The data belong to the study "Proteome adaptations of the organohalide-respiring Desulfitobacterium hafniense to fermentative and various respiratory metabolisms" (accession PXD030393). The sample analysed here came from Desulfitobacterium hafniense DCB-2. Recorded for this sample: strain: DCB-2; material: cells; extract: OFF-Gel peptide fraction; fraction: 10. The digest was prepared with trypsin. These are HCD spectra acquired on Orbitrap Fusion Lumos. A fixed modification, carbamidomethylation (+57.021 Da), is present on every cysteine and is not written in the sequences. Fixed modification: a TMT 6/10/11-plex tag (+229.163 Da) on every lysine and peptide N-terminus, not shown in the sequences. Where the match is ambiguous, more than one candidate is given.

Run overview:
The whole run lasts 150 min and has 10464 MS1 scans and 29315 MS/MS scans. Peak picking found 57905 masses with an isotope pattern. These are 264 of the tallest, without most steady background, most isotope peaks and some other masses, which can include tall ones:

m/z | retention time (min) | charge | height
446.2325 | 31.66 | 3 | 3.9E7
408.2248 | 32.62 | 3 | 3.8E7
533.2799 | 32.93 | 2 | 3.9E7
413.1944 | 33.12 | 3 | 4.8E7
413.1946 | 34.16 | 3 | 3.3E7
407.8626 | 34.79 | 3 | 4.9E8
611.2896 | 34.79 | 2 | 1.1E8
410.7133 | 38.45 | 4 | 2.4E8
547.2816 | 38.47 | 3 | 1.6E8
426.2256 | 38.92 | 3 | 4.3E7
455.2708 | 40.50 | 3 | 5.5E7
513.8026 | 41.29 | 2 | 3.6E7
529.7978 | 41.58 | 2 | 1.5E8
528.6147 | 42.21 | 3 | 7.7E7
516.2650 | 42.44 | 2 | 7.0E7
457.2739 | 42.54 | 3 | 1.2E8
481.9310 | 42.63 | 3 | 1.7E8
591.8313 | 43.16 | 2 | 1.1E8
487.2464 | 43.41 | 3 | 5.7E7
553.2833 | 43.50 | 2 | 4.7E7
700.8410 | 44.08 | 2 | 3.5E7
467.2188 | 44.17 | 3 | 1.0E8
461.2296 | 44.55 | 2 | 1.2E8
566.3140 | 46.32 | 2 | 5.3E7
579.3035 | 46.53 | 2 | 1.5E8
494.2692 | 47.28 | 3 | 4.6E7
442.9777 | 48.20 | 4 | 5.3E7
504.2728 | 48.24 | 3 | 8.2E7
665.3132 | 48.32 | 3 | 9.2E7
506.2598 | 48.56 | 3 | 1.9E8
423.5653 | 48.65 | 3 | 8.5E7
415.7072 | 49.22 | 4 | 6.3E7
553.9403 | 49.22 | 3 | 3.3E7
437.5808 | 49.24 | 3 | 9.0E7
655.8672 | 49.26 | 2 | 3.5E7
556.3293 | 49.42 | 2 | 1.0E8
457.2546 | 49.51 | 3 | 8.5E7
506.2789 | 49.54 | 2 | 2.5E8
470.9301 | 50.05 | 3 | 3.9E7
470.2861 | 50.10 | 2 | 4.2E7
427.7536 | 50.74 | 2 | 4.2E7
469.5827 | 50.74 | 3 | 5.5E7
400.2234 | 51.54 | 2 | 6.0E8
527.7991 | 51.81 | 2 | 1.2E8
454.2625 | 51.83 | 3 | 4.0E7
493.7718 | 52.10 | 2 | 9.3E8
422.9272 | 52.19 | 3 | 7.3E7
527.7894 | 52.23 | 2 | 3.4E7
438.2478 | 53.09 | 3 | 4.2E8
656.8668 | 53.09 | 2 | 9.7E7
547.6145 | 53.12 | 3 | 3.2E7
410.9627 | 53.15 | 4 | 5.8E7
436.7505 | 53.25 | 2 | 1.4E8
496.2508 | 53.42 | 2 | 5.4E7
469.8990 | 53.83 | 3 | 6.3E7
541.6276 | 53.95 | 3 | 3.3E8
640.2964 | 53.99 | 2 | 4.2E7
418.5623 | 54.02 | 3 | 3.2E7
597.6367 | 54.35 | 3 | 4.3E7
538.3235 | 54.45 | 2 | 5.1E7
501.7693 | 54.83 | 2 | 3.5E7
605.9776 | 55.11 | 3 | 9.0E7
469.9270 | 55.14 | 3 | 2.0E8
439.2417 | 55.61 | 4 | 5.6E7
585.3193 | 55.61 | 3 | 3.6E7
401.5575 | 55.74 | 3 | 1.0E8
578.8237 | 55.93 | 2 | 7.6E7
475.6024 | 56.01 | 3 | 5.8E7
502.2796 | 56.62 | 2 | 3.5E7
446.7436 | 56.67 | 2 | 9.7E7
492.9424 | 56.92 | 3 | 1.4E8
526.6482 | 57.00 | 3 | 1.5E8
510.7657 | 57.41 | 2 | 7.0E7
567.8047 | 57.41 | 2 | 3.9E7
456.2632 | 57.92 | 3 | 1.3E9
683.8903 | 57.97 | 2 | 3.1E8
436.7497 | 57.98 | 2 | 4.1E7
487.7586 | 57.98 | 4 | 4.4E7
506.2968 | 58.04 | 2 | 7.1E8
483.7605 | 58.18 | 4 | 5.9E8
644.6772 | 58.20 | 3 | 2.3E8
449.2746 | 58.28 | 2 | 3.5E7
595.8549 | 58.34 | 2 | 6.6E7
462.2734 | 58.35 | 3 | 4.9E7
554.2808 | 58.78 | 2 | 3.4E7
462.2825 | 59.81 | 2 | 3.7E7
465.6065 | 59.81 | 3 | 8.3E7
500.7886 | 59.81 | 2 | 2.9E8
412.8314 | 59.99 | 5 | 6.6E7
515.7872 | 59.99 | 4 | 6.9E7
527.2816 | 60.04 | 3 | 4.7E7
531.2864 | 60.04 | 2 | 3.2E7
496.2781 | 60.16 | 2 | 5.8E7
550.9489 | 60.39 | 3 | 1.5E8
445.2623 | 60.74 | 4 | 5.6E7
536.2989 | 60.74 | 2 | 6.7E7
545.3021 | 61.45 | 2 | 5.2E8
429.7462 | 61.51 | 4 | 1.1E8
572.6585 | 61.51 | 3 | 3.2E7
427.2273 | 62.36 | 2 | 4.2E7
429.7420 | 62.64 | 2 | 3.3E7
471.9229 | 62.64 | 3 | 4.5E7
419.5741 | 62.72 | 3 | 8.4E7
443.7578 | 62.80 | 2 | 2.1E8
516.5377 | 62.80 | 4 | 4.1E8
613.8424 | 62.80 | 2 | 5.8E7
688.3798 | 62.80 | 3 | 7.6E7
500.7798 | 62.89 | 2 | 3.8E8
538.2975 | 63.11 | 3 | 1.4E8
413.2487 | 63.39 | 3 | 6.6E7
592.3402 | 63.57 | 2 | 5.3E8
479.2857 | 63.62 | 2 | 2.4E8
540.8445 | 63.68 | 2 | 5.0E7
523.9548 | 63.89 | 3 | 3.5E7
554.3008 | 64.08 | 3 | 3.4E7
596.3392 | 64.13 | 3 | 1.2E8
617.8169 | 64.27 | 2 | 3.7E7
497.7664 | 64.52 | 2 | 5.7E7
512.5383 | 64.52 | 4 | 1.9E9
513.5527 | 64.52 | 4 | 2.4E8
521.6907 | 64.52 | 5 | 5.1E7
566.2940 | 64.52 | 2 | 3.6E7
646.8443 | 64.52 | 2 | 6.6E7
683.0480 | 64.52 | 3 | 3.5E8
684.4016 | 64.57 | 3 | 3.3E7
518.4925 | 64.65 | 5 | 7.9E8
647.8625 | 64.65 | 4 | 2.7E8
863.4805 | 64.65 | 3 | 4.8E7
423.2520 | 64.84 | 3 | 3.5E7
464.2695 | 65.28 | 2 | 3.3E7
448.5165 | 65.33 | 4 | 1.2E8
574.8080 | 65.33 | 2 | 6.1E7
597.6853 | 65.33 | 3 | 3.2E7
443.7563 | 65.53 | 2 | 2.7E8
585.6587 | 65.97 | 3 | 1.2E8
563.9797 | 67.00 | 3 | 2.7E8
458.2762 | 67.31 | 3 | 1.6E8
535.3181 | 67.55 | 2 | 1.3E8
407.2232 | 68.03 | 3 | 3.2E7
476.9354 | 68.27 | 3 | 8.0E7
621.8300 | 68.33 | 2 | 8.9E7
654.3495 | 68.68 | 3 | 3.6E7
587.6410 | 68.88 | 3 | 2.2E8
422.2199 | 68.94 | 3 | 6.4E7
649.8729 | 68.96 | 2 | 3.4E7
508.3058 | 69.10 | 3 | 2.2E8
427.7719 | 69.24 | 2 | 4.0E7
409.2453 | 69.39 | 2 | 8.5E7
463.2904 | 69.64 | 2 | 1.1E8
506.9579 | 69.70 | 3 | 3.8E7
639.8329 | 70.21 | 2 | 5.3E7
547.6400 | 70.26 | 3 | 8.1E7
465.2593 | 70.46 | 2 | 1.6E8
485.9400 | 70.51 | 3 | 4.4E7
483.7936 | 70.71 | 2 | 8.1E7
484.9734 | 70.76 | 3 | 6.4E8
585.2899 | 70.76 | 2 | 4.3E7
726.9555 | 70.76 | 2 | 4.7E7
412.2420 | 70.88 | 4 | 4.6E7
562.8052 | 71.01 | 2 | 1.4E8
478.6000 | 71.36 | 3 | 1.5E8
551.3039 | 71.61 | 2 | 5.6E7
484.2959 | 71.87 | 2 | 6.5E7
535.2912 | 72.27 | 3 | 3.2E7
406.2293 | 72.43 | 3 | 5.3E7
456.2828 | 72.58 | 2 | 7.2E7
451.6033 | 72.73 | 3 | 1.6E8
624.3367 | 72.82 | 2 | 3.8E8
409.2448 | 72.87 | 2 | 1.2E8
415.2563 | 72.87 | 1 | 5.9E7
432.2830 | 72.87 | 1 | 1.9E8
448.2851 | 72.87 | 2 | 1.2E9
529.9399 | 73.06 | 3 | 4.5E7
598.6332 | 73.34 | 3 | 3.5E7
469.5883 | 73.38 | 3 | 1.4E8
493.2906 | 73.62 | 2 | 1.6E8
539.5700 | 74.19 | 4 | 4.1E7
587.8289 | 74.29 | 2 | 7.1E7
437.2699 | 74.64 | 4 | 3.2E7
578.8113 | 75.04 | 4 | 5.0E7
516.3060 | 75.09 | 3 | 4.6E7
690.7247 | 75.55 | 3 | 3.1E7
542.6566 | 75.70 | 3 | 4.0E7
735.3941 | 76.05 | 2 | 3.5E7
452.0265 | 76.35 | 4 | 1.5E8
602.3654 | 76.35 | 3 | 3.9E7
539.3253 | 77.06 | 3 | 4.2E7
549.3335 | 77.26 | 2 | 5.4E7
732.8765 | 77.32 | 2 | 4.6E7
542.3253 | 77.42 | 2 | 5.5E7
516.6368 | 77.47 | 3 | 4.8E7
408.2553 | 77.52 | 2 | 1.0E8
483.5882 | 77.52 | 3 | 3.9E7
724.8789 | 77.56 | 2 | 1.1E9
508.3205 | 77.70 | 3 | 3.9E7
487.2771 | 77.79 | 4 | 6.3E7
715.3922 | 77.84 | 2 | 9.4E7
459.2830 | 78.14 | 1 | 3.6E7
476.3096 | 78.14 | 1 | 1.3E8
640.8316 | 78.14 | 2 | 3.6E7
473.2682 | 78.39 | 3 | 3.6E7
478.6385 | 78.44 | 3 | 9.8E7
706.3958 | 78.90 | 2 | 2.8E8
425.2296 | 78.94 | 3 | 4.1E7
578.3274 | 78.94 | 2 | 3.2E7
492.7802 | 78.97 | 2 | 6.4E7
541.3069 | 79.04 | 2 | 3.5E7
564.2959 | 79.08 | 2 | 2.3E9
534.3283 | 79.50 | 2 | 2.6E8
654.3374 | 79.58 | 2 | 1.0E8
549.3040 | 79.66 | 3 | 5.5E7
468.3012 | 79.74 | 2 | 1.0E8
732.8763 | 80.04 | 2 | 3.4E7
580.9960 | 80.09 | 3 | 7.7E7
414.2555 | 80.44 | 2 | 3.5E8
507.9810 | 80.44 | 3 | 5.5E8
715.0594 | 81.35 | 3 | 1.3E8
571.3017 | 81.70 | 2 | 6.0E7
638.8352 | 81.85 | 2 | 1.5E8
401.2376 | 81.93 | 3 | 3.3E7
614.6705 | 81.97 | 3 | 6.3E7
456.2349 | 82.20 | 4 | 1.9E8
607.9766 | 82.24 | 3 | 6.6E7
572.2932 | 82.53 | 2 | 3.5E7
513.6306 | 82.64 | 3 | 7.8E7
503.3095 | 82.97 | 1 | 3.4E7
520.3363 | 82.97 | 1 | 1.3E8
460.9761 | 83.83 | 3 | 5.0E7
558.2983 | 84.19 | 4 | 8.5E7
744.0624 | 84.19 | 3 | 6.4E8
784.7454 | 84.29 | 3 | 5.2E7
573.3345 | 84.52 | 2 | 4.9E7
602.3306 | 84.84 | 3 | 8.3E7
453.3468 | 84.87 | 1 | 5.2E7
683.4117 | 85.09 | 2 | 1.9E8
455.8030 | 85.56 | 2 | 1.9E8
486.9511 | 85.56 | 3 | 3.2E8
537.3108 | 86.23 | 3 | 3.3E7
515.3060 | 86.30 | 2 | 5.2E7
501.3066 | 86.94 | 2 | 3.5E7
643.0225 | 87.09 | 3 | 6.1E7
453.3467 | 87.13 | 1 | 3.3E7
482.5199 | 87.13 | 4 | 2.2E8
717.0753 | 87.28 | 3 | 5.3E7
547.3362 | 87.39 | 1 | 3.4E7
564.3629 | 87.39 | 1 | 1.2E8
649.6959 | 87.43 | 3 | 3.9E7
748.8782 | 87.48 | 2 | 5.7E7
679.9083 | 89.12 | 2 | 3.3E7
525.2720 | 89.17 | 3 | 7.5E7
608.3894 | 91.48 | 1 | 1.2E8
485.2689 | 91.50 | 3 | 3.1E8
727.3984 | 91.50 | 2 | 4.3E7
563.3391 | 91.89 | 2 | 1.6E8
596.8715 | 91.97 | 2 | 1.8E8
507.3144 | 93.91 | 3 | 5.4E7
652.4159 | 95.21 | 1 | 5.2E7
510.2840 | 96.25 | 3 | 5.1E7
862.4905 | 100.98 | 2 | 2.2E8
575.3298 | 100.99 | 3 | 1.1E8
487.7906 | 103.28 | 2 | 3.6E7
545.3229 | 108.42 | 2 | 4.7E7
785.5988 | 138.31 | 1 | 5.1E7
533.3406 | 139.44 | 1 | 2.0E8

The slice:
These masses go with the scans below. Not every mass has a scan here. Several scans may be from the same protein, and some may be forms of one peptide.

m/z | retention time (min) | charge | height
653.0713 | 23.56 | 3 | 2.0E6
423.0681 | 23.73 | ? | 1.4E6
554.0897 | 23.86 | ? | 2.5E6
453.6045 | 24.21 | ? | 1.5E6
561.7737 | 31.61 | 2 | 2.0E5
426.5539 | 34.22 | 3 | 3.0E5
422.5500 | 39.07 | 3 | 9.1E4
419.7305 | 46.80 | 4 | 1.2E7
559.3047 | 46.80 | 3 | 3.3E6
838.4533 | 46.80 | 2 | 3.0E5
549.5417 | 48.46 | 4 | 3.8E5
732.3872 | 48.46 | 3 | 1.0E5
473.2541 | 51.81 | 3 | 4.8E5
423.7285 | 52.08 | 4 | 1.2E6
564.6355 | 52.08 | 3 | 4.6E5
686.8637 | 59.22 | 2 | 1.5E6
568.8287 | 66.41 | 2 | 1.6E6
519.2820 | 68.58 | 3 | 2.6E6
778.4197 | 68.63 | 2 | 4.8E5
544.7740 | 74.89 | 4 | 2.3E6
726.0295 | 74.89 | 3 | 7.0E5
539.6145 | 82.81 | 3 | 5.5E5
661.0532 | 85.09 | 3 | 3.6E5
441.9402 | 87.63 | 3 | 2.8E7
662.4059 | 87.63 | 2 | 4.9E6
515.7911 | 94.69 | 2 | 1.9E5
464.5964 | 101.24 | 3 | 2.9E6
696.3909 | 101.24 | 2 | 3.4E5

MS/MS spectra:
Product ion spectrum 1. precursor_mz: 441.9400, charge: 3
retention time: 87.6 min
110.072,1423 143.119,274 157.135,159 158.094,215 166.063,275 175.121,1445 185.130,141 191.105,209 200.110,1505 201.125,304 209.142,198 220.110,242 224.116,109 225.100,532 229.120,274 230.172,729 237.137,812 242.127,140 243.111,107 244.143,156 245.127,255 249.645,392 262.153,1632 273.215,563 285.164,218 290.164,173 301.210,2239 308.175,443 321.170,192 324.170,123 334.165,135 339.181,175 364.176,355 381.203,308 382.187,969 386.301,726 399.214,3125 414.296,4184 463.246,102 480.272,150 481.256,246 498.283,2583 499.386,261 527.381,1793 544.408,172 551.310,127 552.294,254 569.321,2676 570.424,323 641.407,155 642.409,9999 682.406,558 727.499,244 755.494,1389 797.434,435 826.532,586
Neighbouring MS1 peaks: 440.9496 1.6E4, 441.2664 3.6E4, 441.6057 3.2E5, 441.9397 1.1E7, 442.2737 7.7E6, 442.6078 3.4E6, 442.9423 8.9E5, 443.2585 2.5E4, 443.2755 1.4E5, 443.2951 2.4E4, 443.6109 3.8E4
Peak identities:
  642.409 b4
  414.296 b2
  399.214 y3
  569.321 y5
  498.283 y4
  301.210 b1
  527.381 b3
  262.153 y2
  200.110 y3(2+)
  175.121 y1
  110.072 immonium H
  755.494 b5
  382.187 y3-NH3
  237.137 int VH
  230.172 tag ion
  386.301 a2
  826.532 b6
  273.215 a1
  682.406 y6
  225.100 int HS
  308.175 int AVH
  797.434 y7
  249.645 y4(2+)
  381.203 y3-H2O
  201.125 int LD-CO
  229.120 int LD
  499.386 a3
  245.127 y2-NH3
  552.294 y5-NH3
  481.256 y4-NH3
  727.499 a5
  285.164 y5(2+)
  158.094 y1-NH3
  191.105 y3-H2O(2+)
  209.142 int VH-CO
  157.135 int LA-CO
  244.143 y2-H2O
  480.272 y4-H2O
  185.130 int LA
  551.310 y5-H2O
  324.170 int VHS
Best hit: ALLDLAVHSR, 0.99

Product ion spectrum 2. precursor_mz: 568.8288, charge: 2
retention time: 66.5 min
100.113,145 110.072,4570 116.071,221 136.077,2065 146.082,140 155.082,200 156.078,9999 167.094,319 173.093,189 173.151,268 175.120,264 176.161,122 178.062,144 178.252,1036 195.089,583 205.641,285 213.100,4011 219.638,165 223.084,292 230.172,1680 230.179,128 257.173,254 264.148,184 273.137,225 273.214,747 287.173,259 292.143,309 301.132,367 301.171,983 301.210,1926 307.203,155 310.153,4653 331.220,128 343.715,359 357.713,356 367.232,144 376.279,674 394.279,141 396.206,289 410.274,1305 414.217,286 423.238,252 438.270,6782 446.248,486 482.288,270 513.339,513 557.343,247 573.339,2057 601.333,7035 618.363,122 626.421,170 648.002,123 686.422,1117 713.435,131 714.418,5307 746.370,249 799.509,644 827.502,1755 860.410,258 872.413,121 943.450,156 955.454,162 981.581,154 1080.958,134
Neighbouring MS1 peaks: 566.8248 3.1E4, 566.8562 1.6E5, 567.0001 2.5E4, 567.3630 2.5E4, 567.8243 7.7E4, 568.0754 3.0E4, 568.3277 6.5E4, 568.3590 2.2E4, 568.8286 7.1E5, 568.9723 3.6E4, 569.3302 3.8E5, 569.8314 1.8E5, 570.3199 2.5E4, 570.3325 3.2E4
Peak identities:
  156.078 y1
  601.333 b3
  438.270 b2
  714.418 b4
  310.153 y3
  110.072 immonium H
  213.100 y2
  136.077 immonium Y
  573.339 a3
  301.210 b1
  827.502 b5
  230.172 tag ion
  410.274 a2
  686.422 a4
  273.214 a1
  799.509 a5
  195.089 y2-H2O
  301.132 int HY
  357.713 b4(2+)
  292.143 y3-H2O
  414.217 int HYL
  482.288 b7-H2O(2+)
  423.238 y4
  273.137 int HY-CO
  155.082 int PG
  981.581 b7
Best hit: AHYLLPGH, 0.99

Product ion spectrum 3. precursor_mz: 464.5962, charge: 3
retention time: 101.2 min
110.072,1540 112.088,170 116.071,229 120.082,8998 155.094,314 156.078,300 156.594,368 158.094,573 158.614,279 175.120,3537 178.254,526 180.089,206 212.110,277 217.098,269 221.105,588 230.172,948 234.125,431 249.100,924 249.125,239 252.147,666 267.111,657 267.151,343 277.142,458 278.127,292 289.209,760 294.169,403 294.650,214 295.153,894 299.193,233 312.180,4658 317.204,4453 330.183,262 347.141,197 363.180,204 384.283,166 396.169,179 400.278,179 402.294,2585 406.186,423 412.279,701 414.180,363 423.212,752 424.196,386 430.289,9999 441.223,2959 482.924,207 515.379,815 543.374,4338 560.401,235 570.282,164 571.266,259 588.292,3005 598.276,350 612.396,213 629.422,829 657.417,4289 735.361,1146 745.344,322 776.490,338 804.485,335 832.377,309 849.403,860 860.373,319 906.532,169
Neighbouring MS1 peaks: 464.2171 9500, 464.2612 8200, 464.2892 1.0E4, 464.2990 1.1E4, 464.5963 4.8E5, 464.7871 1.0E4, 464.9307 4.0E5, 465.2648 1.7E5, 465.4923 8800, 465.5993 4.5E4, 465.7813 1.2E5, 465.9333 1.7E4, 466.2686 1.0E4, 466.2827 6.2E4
Peak identities:
  430.289 b2
  120.082 immonium F
  312.180 y2
  317.204 b1
  543.374 b3
  657.417 b4
  175.120 y1
  588.292 y4
  441.223 y3
  402.294 a2
  110.072 immonium H
  735.361 y5
  230.172 tag ion
  249.100 int EH-H2O
  295.153 y2-NH3
  849.403 y6
  629.422 a4
  515.379 a3
  289.209 a1
  423.212 y3-H2O
  412.279 b2-H2O
  267.111 int EH
  158.094 y1-NH3
  294.169 y2-H2O
  424.196 y3-NH3
  156.594 y2(2+)
  414.180 int FEH
  776.490 a5
  804.485 b5
  832.377 y6-NH3
  212.110 y3-H2O(2+)
  571.266 y4-NH3
  294.650 y4(2+)
  396.169 int FEH-H2O
  112.088 immonium R-NH3
  570.282 y4-H2O
Best hit: SLLNFFEHR, 0.99

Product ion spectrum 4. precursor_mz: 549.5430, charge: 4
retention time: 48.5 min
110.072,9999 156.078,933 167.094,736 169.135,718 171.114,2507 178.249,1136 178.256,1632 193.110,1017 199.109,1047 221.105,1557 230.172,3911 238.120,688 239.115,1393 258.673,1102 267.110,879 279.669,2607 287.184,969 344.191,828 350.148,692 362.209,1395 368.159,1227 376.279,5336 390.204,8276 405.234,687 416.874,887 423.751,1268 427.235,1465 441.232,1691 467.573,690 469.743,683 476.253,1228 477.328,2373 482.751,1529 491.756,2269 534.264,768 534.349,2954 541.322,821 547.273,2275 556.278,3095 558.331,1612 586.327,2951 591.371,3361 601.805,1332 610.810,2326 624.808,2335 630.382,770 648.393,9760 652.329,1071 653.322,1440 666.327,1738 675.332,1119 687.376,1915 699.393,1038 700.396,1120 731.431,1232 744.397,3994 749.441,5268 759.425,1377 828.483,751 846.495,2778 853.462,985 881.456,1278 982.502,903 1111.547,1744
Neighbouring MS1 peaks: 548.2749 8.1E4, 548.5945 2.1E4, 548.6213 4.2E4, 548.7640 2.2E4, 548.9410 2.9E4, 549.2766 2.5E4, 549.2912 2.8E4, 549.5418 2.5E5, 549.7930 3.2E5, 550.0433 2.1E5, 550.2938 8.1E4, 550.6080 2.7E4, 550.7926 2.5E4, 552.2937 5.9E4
Peak identities:
  110.072 immonium H
  648.393 y5
  390.204 b1
  376.279 y1
  749.441 y6
  744.397 b5
  230.172 tag ion
  591.371 y4
  556.278 b8(2+)
  534.349 y3
  586.327 b3
  846.495 y7
  171.114 int TP-CO
  477.328 y2
  624.808 b9(2+)
  547.273 b8-H2O(2+)
  491.756 b7(2+)
  687.376 b4
  1111.547 b8
  666.327 b10-H2O(2+)
  441.232 b6(2+)
  558.331 a3
  221.105 int HT-H2O
  482.751 b7-H2O(2+)
  362.209 y9(3+)
  239.115 int HT
  881.456 b6
  423.751 y7(2+)
  731.431 y6-H2O
  368.159 int HTQ[Deamidated]
  675.332 b10(2+)
  258.673 y3-H2O(2+)
  199.109 int TP
  853.462 a6
  287.184 y4-H2O(2+)
  982.502 b7
  416.874 b9(3+)
  267.110 int Q[Deamidated]H
  630.382 y5-H2O
  828.483 y7-H2O
  350.148 int HTQ[Deamidated]-H2O
Best hit: CPVTGHTQ[Deamidated]HTPTGGGTK, 0.99

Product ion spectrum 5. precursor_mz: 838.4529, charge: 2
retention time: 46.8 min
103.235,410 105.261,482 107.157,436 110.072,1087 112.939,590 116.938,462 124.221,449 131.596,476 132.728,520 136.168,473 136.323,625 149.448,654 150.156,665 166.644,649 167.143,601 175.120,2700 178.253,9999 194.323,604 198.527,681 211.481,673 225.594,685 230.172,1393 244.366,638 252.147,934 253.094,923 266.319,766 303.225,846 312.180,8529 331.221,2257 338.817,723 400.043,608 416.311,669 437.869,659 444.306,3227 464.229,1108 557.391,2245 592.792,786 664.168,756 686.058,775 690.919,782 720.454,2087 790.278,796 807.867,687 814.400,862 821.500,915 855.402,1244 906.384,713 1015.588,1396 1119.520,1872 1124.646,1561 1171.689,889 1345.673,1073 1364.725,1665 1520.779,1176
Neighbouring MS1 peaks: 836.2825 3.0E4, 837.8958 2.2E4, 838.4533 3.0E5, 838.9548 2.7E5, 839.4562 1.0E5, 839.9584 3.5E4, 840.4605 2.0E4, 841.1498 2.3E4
Peak identities:
  312.180 y2
  444.306 b2
  175.120 y1
  331.221 b1
  557.391 b3
  720.454 b4
  1119.520 y9
  1364.725 b10
  1015.588 b7
  230.172 tag ion
  855.402 y7
  110.072 immonium H
  1345.673 y11
  253.094 int DH
  821.500 b5
  303.225 a1
  416.311 a2
Best hit: TIIYTHGHPDHR, 0.99

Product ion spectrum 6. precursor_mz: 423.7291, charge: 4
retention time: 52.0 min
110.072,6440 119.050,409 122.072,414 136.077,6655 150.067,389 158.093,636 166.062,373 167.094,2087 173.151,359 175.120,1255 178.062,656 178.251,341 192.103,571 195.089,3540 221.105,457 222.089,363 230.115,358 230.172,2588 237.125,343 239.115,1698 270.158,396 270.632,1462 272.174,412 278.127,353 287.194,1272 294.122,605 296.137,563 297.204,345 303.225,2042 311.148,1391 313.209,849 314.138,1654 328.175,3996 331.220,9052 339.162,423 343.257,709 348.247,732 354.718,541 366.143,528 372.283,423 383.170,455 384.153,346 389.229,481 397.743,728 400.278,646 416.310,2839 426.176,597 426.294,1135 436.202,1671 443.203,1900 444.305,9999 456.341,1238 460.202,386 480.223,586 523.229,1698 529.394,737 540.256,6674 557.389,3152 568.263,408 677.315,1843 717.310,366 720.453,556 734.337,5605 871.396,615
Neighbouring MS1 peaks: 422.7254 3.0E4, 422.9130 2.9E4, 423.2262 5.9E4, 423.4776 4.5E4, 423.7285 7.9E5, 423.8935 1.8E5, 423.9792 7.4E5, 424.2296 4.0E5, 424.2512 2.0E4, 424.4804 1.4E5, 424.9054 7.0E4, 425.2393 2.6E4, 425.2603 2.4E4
Against scan 5, the neutral mass is about 16.00 Da heavier. The peaks in common include scan 5's b1, b2, b3, b4 and y1. Moved by the same mass: scan 5's y2 to 328.175, y7 to 871.396.
Peak identities:
  444.305 b2
  331.220 b1
  540.256 y4
  136.077 immonium Y
  110.072 immonium H
  734.337 y6
  328.175 y2
  195.089 int HG
  557.389 b3
  416.310 a2
  230.172 tag ion
  167.094 int HG-CO
  303.225 a1
  443.203 y3
  677.315 y5
  239.115 int TH
  523.229 y4-NH3
  436.202 y7(2+)
  270.632 y4(2+)
  311.148 y2-NH3
  175.120 y1
  426.294 b2-H2O
  529.394 a3
  158.093 y1-NH3
  871.396 y7
  426.176 y3-NH3
  296.137 int THG
  720.453 b4
  366.143 int PDH[Oxidation]
  221.105 int TH-H2O
  339.162 y5(2+)
  568.263 y9(2+)
  717.310 y6-NH3
  278.127 int THG-H2O
Best hit: TIIYTHGHPDH[Oxidation]R, 0.90

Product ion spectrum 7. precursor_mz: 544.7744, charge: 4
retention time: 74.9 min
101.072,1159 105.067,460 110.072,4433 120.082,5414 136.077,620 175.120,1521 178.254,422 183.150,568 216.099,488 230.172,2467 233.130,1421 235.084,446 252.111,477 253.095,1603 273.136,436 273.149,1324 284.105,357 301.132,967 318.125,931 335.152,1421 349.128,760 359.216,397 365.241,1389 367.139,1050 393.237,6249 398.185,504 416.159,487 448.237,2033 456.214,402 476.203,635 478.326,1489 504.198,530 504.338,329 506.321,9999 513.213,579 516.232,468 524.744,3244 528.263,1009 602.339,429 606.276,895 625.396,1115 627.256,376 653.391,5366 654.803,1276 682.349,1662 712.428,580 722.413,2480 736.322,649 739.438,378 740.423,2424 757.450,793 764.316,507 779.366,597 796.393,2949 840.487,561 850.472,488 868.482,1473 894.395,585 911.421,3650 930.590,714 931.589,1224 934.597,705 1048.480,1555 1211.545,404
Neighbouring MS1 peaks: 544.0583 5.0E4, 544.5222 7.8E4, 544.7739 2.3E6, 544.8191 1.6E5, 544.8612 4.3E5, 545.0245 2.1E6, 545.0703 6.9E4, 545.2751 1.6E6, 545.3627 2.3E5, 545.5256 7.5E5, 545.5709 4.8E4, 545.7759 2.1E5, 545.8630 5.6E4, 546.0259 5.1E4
Peak identities:
  506.321 b2
  393.237 b1
  120.082 immonium F
  653.391 b3
  110.072 immonium H
  911.421 y7
  524.744 y8(2+)
  796.393 y6
  722.413 b4-H2O
  230.172 tag ion
  740.423 b4
  448.237 y3
  682.349 y5
  253.095 int HD
  1048.480 y8
  175.120 y1
  478.326 a2
  868.482 b5
  335.152 y2
  365.241 a1
  273.149 y4(2+)
  654.803 y10(2+)
  101.072 immonium Q
  625.396 a3
  367.139 int HDN
  528.263 y4-NH3
  301.132 int YH
  318.125 y2-NH3
  606.276 y9(2+)
  136.077 immonium Y
  779.366 y6-NH3
  894.395 y7-NH3
  712.428 a4
  513.213 int PYHD
  840.487 a5
  504.198 int HDNH
  764.316 int PYHDNH
  398.185 int PYH
  850.472 b5-H2O
  216.099 int SQ
  416.159 int YHD
  252.111 int NH
  516.232 y8-NH3(2+)
  273.136 int YH-CO
  1211.545 y9
  456.214 y7(2+)
  627.256 int PYHDN
Best hit: YLFSQPYHDNHPLCR, 0.99

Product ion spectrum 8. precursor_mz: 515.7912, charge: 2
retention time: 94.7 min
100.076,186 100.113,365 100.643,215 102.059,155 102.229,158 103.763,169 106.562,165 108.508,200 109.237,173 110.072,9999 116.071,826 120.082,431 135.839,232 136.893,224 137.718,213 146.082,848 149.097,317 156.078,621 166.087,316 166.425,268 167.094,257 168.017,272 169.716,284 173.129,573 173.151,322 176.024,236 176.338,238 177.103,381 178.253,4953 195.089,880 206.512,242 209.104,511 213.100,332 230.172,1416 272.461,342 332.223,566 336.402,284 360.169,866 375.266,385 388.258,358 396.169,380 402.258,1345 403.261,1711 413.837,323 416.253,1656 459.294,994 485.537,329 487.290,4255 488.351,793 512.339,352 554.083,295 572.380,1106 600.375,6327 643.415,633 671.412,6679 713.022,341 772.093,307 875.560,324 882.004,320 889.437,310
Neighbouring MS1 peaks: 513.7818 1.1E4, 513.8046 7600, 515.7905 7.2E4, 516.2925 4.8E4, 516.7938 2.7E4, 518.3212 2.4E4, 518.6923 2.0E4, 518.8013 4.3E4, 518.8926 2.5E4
Peak identities:
  110.072 immonium H
  671.412 b4
  600.375 b3
  487.290 b2
  416.253 b1
  230.172 tag ion
  572.380 a3
  459.294 a2
  195.089 int HG
  360.169 y3
  643.415 a4
  209.104 int AH
  120.082 immonium F
  388.258 a1
  166.087 y1
  167.094 int HG-CO
Best hit: WALAHGF, 0.65

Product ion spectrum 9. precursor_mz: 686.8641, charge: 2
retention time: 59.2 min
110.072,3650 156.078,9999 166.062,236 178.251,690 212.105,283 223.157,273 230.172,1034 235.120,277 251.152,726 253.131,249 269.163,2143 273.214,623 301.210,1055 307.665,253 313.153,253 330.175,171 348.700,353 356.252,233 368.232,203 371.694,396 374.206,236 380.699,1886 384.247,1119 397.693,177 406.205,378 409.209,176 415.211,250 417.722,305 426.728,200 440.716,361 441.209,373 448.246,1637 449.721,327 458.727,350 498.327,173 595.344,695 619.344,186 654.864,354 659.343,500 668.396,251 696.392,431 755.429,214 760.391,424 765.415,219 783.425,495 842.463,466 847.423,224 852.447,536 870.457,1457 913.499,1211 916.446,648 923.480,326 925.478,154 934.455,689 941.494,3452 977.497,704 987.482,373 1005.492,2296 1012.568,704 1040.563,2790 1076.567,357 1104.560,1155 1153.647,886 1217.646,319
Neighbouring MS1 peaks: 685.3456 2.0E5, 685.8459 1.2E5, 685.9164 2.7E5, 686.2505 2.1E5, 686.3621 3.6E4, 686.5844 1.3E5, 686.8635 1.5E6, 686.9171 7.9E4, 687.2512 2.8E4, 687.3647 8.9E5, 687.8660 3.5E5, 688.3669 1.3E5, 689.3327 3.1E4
Peak identities:
  156.078 y1
  110.072 immonium H
  941.494 b8-CH4SO
  1040.563 b9-CH4SO
  1005.492 b8
  269.163 y2
  448.246 b2
  870.457 b7-CH4SO
  1104.560 b9
  384.247 b2-CH4SO
  301.210 b1
  230.172 tag ion
  1153.647 b10-CH4SO
  251.152 y2-H2O
  977.497 a8
  595.344 b4-CH4SO
  934.455 b7
  916.446 b7-H2O
  273.214 a1
  659.343 b4
  783.425 b6-CH4SO
  696.392 b5-CH4SO
  760.391 b5
  406.205 y8-NH3(2+)
  987.482 b8-H2O
  1076.567 a9
  654.864 precursor-CH4SO(2+)
  1217.646 b10
  212.105 int PN
  313.153 int PNT
  847.423 b6
  368.232 y3
  925.478 y9
Best hit: AM[Oxidation]PNTSSAVLH, 0.99

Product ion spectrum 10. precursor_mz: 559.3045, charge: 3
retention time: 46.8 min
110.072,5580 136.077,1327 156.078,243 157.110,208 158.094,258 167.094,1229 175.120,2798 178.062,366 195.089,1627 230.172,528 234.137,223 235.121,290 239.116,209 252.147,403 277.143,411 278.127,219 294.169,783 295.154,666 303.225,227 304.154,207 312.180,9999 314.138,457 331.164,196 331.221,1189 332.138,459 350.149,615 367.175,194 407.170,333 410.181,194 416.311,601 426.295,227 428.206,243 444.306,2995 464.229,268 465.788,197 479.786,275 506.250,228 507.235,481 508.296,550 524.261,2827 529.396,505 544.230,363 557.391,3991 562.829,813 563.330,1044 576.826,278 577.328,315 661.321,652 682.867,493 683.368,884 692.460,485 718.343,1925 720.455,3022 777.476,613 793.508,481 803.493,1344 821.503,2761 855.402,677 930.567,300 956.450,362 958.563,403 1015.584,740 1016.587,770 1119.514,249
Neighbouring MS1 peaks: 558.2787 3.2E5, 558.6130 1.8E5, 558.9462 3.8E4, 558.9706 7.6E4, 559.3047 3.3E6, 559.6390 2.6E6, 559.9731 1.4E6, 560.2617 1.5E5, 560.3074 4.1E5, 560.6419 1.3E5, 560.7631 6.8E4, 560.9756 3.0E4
The same neutral mass as scan 5, at another charge and at about the same time. Shared peaks include scan 5's b3, b4, b5, b7, y1, y2, y7 and y9.
Peak identities:
  312.180 y2
  110.072 immonium H
  557.391 b3
  720.455 b4
  444.306 b2
  524.261 y4
  175.120 y1
  821.503 b5
  718.343 y6
  195.089 int HG
  803.493 b5-H2O
  136.077 immonium Y
  167.094 int HG-CO
  331.221 b1
  294.169 y2-H2O
  1016.587 b7 13C
  1015.584 b7
  855.402 y7
  295.154 y2-NH3
  661.321 y5
  350.149 int HPD
  416.311 a2
  508.296 b7(2+)
  230.172 tag ion
  529.396 a3
  682.867 b10(2+)
  692.460 a4
  507.235 y4-NH3
  793.508 a5
  958.563 b6
  956.450 y8
  407.170 int GHPD
  577.328 b8(2+) 13C
  930.567 a6
  235.121 int HP
  576.826 b8(2+)
  479.786 b6(2+)
  158.094 y1-NH3
  1119.514 y9
  428.206 y7(2+)
  506.250 y4-H2O
  303.225 a1
  426.295 b2-H2O
  239.116 int TH
  157.110 y1-H2O
  331.164 y5(2+)
  410.181 y3-NH3
Best hit: TIIYTHGHPDHR, 0.99

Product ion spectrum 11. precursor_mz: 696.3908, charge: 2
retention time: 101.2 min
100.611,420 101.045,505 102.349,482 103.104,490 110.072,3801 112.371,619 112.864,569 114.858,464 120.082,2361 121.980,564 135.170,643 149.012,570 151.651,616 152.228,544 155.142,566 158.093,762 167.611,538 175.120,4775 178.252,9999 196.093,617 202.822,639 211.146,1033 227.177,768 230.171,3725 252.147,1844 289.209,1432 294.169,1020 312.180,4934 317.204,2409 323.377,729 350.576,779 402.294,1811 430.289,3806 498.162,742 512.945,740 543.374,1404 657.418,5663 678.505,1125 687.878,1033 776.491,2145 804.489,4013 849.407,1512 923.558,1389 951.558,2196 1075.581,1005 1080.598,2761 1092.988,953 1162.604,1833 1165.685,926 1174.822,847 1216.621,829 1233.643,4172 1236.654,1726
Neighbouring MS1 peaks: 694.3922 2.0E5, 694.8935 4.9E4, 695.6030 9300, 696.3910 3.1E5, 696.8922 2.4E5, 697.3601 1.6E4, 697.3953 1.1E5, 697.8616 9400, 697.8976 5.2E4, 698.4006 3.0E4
Same neutral mass as scan 3, at another charge and at about the same time. Shared peaks include scan 3's b1, b2, b3, b4, b5, y1, y2 and y6.
Peak identities:
  657.418 b4
  312.180 y2
  175.120 y1
  804.489 b5
  430.289 b2
  110.072 immonium H
  230.171 tag ion
  1080.598 b7
  317.204 b1
  120.082 immonium F
  951.558 b6
  776.491 a5
  402.294 a2
  849.407 y6
  289.209 a1
  543.374 b3
  923.558 a6
  687.878 precursor-NH3(2+)
  294.169 y2-H2O
  1075.581 y8
  227.177 int LL
  158.093 y1-NH3
Best hit: SLLNFFEHR, 0.99

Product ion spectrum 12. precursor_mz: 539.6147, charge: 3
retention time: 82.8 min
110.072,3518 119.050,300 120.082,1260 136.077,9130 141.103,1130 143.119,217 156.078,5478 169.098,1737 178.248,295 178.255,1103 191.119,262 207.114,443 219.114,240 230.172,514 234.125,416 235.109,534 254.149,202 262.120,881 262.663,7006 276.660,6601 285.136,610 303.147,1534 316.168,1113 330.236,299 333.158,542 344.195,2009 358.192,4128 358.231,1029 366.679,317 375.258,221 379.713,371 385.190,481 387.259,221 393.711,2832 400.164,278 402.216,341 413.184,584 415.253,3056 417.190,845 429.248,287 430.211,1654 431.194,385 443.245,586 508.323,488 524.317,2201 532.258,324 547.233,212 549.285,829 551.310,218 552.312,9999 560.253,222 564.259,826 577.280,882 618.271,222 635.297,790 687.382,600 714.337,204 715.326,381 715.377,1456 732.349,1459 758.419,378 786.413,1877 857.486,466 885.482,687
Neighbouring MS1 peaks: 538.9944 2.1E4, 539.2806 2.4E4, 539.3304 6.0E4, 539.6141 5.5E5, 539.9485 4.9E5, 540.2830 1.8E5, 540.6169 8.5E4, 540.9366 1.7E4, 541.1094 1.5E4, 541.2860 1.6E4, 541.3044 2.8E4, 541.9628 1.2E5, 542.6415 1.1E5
Peak identities:
  552.312 b3
  136.077 immonium Y
  276.660 b3(2+)
  156.078 y1
  358.192 b4(2+)
  110.072 immonium H
  415.253 b2
  393.711 b5(2+)
  524.317 a3
  786.413 b5
  169.098 int PA
  430.211 int PAFN
  303.147 y2
  732.349 y6
  715.377 b4
  120.082 immonium F
  141.103 int PA-CO
  316.168 int PAF
  358.231 b1
  577.280 int PAFNF
  262.120 int FN
  417.190 y3
  564.259 y4
  635.297 y5
  885.482 b6
  285.136 y2-H2O
  687.382 a4
  443.245 b6(2+)
  333.158 int AFN
  235.109 int YA
  230.172 tag ion
  857.486 a6
  207.114 int YA-CO
  234.125 int FN-CO
  715.326 y6-NH3
  758.419 a5
  366.679 y6(2+)
  330.236 a1
  400.164 y3-NH3
  191.119 int AF-CO
  219.114 int AF
  618.271 y5-NH3
  387.259 a2
  547.233 y4-NH3
Best hit: QGHYAVPAFNFH, 0.99

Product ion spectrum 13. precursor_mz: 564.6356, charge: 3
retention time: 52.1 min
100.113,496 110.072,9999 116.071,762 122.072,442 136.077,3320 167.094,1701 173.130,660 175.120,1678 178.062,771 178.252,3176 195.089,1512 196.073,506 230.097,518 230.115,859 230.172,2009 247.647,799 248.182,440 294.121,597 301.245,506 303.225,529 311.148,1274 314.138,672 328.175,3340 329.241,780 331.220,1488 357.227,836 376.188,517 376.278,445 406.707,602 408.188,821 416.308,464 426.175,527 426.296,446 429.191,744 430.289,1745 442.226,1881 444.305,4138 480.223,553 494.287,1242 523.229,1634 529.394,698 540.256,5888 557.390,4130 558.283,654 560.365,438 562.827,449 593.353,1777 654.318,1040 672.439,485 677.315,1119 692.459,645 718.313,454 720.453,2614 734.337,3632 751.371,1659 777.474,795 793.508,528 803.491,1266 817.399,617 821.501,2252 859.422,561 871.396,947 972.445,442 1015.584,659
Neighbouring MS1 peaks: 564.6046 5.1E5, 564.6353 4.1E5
Same neutral mass as scan 6, at another charge and at about the same time. The peaks in common include scan 6's b3, b4, y1, y2, y4, y5, y6 and y7.
Peak identities:
  110.072 immonium H
  540.256 y4
  444.305 b2
  557.390 b3
  734.337 y6
  328.175 y2
  136.077 immonium Y
  720.453 b4
  821.501 b5
  230.172 tag ion
  167.094 int HG-CO
  175.120 y1
  523.229 y4-NH3
  195.089 int HG
  331.220 b1
  311.148 y2-NH3
  803.491 b5-H2O
  677.315 y5
  871.396 y7
  529.394 a3
  1015.584 b7
  692.459 a4
  303.225 a1
  793.508 a5
  426.175 y3-NH3
  416.308 a2
  426.296 b2-H2O
  972.445 y8
Best hit: TIIYTHGHPDH[Oxidation]R, 0.90

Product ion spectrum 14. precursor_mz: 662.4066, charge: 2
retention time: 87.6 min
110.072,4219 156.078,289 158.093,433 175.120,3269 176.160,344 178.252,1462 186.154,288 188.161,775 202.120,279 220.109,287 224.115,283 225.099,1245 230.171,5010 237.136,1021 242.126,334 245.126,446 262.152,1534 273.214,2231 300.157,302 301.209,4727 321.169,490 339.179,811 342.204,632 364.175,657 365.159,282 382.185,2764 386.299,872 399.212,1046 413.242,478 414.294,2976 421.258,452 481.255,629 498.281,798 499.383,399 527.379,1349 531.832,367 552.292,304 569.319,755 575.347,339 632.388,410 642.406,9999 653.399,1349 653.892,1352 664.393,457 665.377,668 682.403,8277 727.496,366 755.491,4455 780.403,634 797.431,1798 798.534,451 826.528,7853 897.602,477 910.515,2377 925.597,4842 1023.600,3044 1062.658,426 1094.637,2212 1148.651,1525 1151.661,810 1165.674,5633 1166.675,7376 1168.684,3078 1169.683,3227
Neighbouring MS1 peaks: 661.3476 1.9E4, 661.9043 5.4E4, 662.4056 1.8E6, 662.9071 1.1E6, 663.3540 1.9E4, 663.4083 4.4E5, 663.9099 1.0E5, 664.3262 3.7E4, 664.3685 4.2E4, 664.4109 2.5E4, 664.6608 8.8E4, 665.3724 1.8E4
The same neutral mass as scan 1, in a different charge state and at about the same time. The peaks in common include that scan's b6, y1, y2, y3, y4, y5, y6 and y7.
Peak identities:
  642.406 b4
  682.403 y6
  826.528 b6
  230.171 tag ion
  925.597 b7
  301.209 b1
  755.491 b5
  110.072 immonium H
  175.120 y1
  1023.600 y9
  414.294 b2
  382.185 y3-NH3
  910.515 y8
  273.214 a1
  797.431 y7
  262.152 y2
  653.892 precursor-NH3(2+)
  527.379 b3
  653.399 precursor-H2O(2+)
  225.099 int HS
  399.212 y3
  237.136 int VH
  386.299 a2
  498.281 y4
  569.319 y5
  665.377 y6-NH3
  780.403 y7-NH3
  342.204 int LLD
  481.255 y4-NH3
  413.242 int LDLA
  897.602 a7
  664.393 y6-H2O
  421.258 int LAVH
  798.534 a6
  245.126 y2-NH3
  158.093 y1-NH3
  1062.658 b8
  499.383 a3
  531.832 b8(2+)
  727.496 a5
  575.347 b9(2+)
  552.292 y5-NH3
  300.157 int DLA
Best hit: ALLDLAVHSR, 0.99

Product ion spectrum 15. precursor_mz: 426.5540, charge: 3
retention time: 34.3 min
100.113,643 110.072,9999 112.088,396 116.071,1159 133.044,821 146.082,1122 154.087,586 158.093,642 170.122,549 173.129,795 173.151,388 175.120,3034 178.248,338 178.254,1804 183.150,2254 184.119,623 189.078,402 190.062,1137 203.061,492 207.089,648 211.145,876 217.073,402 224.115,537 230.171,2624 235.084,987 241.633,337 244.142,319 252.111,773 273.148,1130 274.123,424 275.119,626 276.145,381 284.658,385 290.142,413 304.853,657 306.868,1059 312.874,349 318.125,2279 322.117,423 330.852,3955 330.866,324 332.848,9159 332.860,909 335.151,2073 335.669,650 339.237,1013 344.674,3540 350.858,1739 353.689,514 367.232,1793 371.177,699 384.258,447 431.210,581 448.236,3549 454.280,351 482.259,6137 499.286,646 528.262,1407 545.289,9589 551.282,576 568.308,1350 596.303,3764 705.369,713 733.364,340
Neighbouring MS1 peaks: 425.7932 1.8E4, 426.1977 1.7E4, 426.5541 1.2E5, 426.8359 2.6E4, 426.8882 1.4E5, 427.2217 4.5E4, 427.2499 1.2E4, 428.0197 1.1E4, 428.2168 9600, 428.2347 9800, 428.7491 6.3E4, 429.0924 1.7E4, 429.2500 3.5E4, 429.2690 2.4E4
Against scan 7, the neutral mass is about 898.43 Da lighter. Shared peaks include scan 7's y1, y2, y3 and y4(2+).
Peak identities:
  110.072 immonium H
  545.289 y4
  482.259 b2
  596.303 b3
  448.236 y3
  175.120 y1
  230.171 tag ion
  318.125 y2-NH3
  183.150 int PL-CO
  335.151 y2
  367.232 b1
  528.262 y4-NH3
  568.308 a3
  273.148 y4(2+)
  339.237 a1
  211.145 int PL
  133.044 immonium C(cam)
  252.111 int NH
  705.369 a4
  371.177 int PLC
  158.093 y1-NH3
  184.119 b1(2+)
  431.210 y3-NH3
  224.115 int NH-CO
  274.123 int LC
  290.142 b3-NH3(2+)
  112.088 immonium R-NH3
  733.364 b4
  241.633 b2(2+)
Best hit: HDNHPLCR, 0.99

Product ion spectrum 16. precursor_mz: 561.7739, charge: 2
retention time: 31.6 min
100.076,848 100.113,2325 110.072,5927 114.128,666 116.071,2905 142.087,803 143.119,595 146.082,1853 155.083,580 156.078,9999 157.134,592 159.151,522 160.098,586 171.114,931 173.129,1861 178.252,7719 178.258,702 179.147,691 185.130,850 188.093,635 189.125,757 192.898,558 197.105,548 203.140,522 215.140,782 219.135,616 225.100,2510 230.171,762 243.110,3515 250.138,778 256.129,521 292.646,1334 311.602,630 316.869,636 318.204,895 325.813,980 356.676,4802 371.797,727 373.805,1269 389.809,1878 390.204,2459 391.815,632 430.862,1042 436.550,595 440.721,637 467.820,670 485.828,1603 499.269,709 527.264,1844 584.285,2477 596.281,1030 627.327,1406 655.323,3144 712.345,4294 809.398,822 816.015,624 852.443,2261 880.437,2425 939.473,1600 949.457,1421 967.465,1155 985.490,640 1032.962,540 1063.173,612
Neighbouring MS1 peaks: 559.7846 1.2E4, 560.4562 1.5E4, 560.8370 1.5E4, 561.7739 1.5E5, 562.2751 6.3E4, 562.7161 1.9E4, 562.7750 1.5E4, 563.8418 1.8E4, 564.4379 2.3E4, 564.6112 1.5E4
Peak identities:
  156.078 y1
  110.072 immonium H
  356.676 b5(2+)
  712.345 b5
  243.110 y2
  655.323 b4
  225.100 y2-H2O
  584.285 b3
  390.204 b1
  880.437 b7
  852.443 a7
  527.264 b2
  939.473 a8
  949.457 b8-H2O
  627.327 a4
  967.465 b8
  596.281 y7
  809.398 b6
  230.171 tag ion
  499.269 a2
  440.721 b7(2+)
  155.083 int GP
  256.129 int PAS
Best hit: CHGAGPASH, 0.99

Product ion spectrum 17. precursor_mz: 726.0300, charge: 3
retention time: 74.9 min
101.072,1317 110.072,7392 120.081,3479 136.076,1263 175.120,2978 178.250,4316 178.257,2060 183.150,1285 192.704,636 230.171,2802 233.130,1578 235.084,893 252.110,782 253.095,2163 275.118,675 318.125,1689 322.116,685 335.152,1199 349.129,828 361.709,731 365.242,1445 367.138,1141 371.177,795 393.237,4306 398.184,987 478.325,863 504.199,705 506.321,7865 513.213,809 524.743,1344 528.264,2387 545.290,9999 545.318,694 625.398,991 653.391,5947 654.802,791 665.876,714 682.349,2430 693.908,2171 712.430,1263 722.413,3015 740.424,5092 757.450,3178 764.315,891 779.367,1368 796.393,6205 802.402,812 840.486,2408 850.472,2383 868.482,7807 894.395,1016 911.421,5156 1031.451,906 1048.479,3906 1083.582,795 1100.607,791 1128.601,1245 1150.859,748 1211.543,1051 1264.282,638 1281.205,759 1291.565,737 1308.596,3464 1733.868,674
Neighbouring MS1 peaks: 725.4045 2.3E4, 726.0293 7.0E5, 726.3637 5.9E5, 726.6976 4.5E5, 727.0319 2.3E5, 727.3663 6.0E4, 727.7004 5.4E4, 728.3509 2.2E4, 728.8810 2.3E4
The same neutral mass as scan 7, in a different charge state and at about the same time. Shared peaks include that scan's y2, y5, y6, y7, y8, y8(2+), y9 and y10(2+).
Peak identities:
  545.290 y4
  506.321 b2
  868.482 b5
  110.072 immonium H
  796.393 y6
  653.391 b3
  911.421 y7
  740.424 b4
  393.237 b1
  1048.479 y8
  120.081 immonium F
  1308.596 y10
  722.413 b4-H2O
  175.120 y1
  230.171 tag ion
  682.349 y5
  840.486 a5
  528.264 y4-NH3
  850.472 b5-H2O
  253.095 int HD
  318.125 y2-NH3
  365.242 a1
  779.367 y6-NH3
  524.743 y8(2+)
  101.072 immonium Q
  136.076 immonium Y
  712.430 a4
  1128.601 b7
  335.152 y2
  367.138 int HDN
  1211.543 y9
  894.395 y7-NH3
  625.398 a3
  398.184 int PYH
  1031.451 y8-NH3
  764.315 int PYHDNH
  478.325 a2
  513.213 int PYHD
  371.177 int PLC
  654.802 y10(2+)
  1100.607 a7
  252.110 int NH
  1291.565 y10-NH3
  504.199 int HDNH
Best hit: YLFSQPYHDNHPLCR, 0.99

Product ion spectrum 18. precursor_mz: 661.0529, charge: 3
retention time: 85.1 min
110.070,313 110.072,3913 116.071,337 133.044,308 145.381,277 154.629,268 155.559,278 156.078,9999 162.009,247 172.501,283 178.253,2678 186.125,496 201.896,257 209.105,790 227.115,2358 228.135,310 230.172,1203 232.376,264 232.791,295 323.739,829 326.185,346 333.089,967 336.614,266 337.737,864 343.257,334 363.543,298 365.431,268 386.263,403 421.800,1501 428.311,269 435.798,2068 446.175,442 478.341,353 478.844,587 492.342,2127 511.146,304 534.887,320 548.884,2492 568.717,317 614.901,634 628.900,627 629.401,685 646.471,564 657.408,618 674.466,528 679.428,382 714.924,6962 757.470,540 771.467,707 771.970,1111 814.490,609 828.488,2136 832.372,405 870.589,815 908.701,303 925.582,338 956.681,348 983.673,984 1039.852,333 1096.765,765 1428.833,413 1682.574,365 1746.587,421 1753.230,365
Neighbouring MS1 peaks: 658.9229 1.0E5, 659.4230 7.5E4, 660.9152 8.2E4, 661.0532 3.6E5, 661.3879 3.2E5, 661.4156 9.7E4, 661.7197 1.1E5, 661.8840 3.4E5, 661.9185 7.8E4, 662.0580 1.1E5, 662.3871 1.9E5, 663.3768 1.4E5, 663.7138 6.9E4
Peak identities:
  156.078 y1
  714.924 b9(2+)
  110.072 immonium H
  548.884 b6(2+)
  227.115 y2
  828.488 b11(2+)
  492.342 b5(2+)
  435.798 b4(2+)
  230.172 tag ion
  771.970 b10(2+) 13C
  983.673 b5
  333.089 int CGD
  337.737 b2(2+)
  870.589 b4
  209.105 y2-H2O
  1096.765 b6
  771.467 b10(2+)
  629.401 b7(2+) 13C
  628.900 b7(2+)
  657.408 b8(2+)
  646.471 a2
  674.466 b2
  446.175 int LCGD
  1428.833 b9
  386.263 b3(2+)
  326.185 y3
  228.135 int LN
  133.044 immonium C(cam)
Best hit: SKPVILCGDLNVAH, 0.99

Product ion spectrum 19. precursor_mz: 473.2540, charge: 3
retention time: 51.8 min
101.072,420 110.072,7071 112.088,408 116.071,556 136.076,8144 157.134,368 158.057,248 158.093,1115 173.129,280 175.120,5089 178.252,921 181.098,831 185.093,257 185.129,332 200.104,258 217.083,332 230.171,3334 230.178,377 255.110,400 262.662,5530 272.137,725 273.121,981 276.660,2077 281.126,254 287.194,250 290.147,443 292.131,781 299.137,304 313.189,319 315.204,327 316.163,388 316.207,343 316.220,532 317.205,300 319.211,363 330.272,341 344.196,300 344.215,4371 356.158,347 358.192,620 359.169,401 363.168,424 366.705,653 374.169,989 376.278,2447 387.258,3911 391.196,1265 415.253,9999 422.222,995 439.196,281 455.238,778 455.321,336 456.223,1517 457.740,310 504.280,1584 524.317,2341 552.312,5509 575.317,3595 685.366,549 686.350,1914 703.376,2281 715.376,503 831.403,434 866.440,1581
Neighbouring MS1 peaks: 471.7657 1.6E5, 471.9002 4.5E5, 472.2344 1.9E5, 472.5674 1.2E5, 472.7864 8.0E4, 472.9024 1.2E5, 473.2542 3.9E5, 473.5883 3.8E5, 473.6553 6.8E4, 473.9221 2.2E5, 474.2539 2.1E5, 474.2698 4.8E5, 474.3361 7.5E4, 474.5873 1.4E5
Peak identities:
  415.253 b2
  136.076 immonium Y
  110.072 immonium H
  552.312 b3
  175.120 y1
  344.215 b1
  387.258 a2
  575.317 y5
  230.171 tag ion
  524.317 a3
  703.376 y6
  276.660 b3(2+)
  686.350 y6-NH3
  504.280 y4
  866.440 y7
  391.196 y3
  158.093 y1-NH3
  422.222 b5(2+)
  374.169 y3-NH3
  273.121 y2-NH3
  292.131 int YQ
  272.137 y2-H2O
  358.192 b4(2+)
  685.366 y6-H2O
  316.220 a1
  715.376 b4
  290.147 y2
  363.168 int YQA
  101.072 immonium Q
  112.088 immonium R-NH3
  157.134 int AL-CO
  185.129 int AL
  217.083 int TD
  313.189 int QAL
  457.740 b6(2+)
  200.104 int QA
Best hit: NAHYQALTDR, 0.99

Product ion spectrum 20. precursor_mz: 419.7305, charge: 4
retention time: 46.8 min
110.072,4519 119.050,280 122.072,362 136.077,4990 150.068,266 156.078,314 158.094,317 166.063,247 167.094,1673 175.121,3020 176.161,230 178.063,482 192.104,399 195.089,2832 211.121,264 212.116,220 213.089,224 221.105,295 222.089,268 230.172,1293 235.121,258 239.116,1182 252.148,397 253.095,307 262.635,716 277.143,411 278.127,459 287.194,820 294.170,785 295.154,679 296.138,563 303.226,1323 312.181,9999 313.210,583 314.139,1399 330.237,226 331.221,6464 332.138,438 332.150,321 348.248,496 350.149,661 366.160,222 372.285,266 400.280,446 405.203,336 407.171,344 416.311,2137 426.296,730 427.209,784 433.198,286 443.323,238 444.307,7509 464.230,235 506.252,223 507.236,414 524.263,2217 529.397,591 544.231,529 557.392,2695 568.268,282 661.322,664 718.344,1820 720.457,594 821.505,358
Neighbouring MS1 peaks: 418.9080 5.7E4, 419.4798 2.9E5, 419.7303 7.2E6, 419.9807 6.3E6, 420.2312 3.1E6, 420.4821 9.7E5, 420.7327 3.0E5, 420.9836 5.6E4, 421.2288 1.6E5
The same neutral mass as scan 10, at another charge and at about the same time. Recurring here: that scan's b3, b4, b5, y1, y2, y4, y5 and y6.
Peak identities:
  312.181 y2
  444.307 b2
  331.221 b1
  136.077 immonium Y
  110.072 immonium H
  175.121 y1
  195.089 int HG
  557.392 b3
  524.263 y4
  416.311 a2
  718.344 y6
  167.094 int HG-CO
  303.226 a1
  230.172 tag ion
  239.116 int TH
  294.170 y2-H2O
  427.209 y3
  426.296 b2-H2O
  262.635 y4(2+)
  295.154 y2-NH3
  661.322 y5
  350.149 int HPD
  720.457 b4
  529.397 a3
  296.138 int THG
  278.127 int THG-H2O
  507.236 y4-NH3
  821.505 b5
  407.171 int GHPD
  332.150 int HGH
  158.094 y1-NH3
  253.095 int DH
  221.105 int TH-H2O
  433.198 int THGH
  211.121 int TH-CO
  235.121 int HP
  213.089 int PD
  506.252 y4-H2O
Best hit: TIIYTHGHPDHR, 0.99

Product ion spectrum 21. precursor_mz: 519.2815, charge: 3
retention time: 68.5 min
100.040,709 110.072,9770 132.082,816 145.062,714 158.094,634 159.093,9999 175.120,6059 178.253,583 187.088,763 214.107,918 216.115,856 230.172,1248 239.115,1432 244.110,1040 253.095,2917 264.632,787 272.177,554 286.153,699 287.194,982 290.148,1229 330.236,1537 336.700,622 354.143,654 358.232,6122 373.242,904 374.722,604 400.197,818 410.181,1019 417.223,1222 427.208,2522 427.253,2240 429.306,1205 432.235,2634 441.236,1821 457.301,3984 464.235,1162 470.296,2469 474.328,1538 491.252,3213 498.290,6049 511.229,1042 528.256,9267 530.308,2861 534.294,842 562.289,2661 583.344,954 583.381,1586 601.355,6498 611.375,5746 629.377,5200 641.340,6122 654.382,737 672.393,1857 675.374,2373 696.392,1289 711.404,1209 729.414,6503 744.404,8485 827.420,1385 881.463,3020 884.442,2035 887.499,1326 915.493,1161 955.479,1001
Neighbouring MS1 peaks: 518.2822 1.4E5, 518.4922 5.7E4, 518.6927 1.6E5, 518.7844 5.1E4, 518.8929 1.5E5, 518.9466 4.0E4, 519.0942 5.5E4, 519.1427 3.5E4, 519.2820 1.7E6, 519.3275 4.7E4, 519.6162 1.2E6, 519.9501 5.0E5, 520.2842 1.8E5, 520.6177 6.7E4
Peak identities:
  110.072 immonium H
  744.404 y6
  175.120 y1
  498.290 b3-CH4SO
  611.375 b4-CH4SO
  629.377 y5
  491.252 b2
  881.463 y7
  530.308 y4
  562.289 b3
  432.235 y7-H2O(2+)
  675.374 b4
  427.253 b2-CH4SO
  441.236 y7(2+)
  230.172 tag ion
  417.223 y3
  464.235 b6(2+)
  534.294 a3
  400.197 y3-NH3
  286.153 y2-NH3
  158.094 y1-NH3
Best hit: M[Oxidation]NALHDVLNQR, 0.99

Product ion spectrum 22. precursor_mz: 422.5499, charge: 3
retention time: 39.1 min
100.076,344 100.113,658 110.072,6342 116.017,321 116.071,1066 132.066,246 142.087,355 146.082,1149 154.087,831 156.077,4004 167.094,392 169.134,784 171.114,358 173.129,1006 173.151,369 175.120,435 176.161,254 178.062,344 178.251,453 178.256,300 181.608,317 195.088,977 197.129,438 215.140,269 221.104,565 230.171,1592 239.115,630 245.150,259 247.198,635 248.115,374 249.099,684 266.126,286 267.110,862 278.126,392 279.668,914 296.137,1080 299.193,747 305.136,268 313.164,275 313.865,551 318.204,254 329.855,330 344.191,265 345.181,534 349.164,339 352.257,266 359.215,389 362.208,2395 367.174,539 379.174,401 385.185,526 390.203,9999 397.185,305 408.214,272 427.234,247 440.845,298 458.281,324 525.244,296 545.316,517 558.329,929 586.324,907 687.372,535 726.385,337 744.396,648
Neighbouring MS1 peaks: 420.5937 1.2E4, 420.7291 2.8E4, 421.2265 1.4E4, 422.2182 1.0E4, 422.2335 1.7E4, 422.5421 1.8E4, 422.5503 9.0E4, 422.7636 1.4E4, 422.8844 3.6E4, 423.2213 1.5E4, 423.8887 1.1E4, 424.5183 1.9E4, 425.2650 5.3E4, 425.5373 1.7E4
Compared with scan 4, the neutral mass is about 929.52 Da lighter. Recurring here: scan 4's b1, b3, b4 and b5.
Peak identities:
  390.203 b1
  110.072 immonium H
  156.077 y1
  362.208 a1
  230.171 tag ion
  296.137 int TGH
  195.088 int GH
  558.329 a3
  586.324 b3
  267.110 y2-NH3
  169.134 int PV-CO
  744.396 b5
  239.115 int HT
  221.104 int HT-H2O
  367.174 y3-H2O
  687.372 b4
  385.185 y3
  197.129 int PV
  167.094 int GH-CO
  278.126 int TGH-H2O
  726.385 b5-H2O
  397.185 int TGHT
  266.126 y2-H2O
Best hit: CPVTGHTQH, 0.99

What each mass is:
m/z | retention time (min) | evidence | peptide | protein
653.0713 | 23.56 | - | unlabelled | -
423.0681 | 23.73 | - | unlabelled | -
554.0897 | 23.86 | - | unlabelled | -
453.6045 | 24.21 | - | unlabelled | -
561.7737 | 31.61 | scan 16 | CHGAGPASH | katG
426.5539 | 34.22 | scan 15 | HDNHPLCR | DEAD/DEAH box helicase domain protein (B8FV51)
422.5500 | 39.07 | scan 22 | CPVTGHTQH | katG
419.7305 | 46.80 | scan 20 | TIIYTHGHPDHR | Beta-lactamase domain protein (B8G0S0)
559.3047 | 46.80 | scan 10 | TIIYTHGHPDHR | Beta-lactamase domain protein (B8G0S0)
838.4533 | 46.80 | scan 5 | TIIYTHGHPDHR | Beta-lactamase domain protein (B8G0S0)
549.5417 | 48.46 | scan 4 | CPVTGHTQ[Deamidated]HTPTGGGTK | katG
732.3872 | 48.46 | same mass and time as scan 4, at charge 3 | CPVTGHTQ[Deamidated]HTPTGGGTK | katG
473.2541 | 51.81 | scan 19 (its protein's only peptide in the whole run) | NAHYQALTDR | Oligopeptidase F (B8G012) (rests on one peptide)
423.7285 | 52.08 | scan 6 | TIIYTHGHPDH[Oxidation]R | Beta-lactamase domain protein (B8G0S0)
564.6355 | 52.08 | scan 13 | TIIYTHGHPDH[Oxidation]R | Beta-lactamase domain protein (B8G0S0)
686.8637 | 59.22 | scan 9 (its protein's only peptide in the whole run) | AM[Oxidation]PNTSSAVLH | proC (rests on one peptide)
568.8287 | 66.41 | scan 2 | AHYLLPGH | Beta-lactamase domain protein (B8G0S0)
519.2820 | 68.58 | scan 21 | M[Oxidation]NALHDVLNQR | Beta-lactamase domain protein (B8G0S0)
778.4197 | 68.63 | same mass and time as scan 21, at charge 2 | M[Oxidation]NALHDVLNQR | Beta-lactamase domain protein (B8G0S0)
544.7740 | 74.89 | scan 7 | YLFSQPYHDNHPLCR | DEAD/DEAH box helicase domain protein (B8FV51)
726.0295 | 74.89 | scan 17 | YLFSQPYHDNHPLCR | DEAD/DEAH box helicase domain protein (B8FV51)
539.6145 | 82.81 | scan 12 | QGHYAVPAFNFH | Ketose-bisphosphate aldolase (B8FVE2)
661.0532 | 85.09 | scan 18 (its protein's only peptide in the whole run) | SKPVILCGDLNVAH | Exodeoxyribonuclease III Xth (B8FWT9) (rests on one peptide)
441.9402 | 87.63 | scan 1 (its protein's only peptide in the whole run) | ALLDLAVHSR | Transcriptional regulator, BadM/Rrf2 family (B8G0Y9) (rests on one peptide)
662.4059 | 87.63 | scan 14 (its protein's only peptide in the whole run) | ALLDLAVHSR | Transcriptional regulator, BadM/Rrf2 family (B8G0Y9) (rests on one peptide)
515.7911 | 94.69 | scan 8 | WALAHGF (uncertain) | Ketose-bisphosphate aldolase (B8FVE2), if the peptide is right
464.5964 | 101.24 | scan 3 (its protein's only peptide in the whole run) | SLLNFFEHR | thyX (rests on one peptide)
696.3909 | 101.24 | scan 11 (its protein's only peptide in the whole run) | SLLNFFEHR | thyX (rests on one peptide)

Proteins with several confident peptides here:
- Scans 2, 5, 6, 10, 13, 20 and 21: 3 peptides of Beta-lactamase domain protein (Dhaf_0271, B8G0S0). These scans cover residues 79-90, 116-126 and 243-250 of its 425 residues.
- Scans 4, 16 and 22: 3 peptides of Catalase-peroxidase (katG, Q24YU1). These scans cover residues 6-22 and 264-272 of its 730 residues.
- Scans 7, 15 and 17: 2 peptides of DEAD/DEAH box helicase domain protein (Dhaf_0631, B8FV51). These scans cover residues 1494-1508 of its 1740 residues.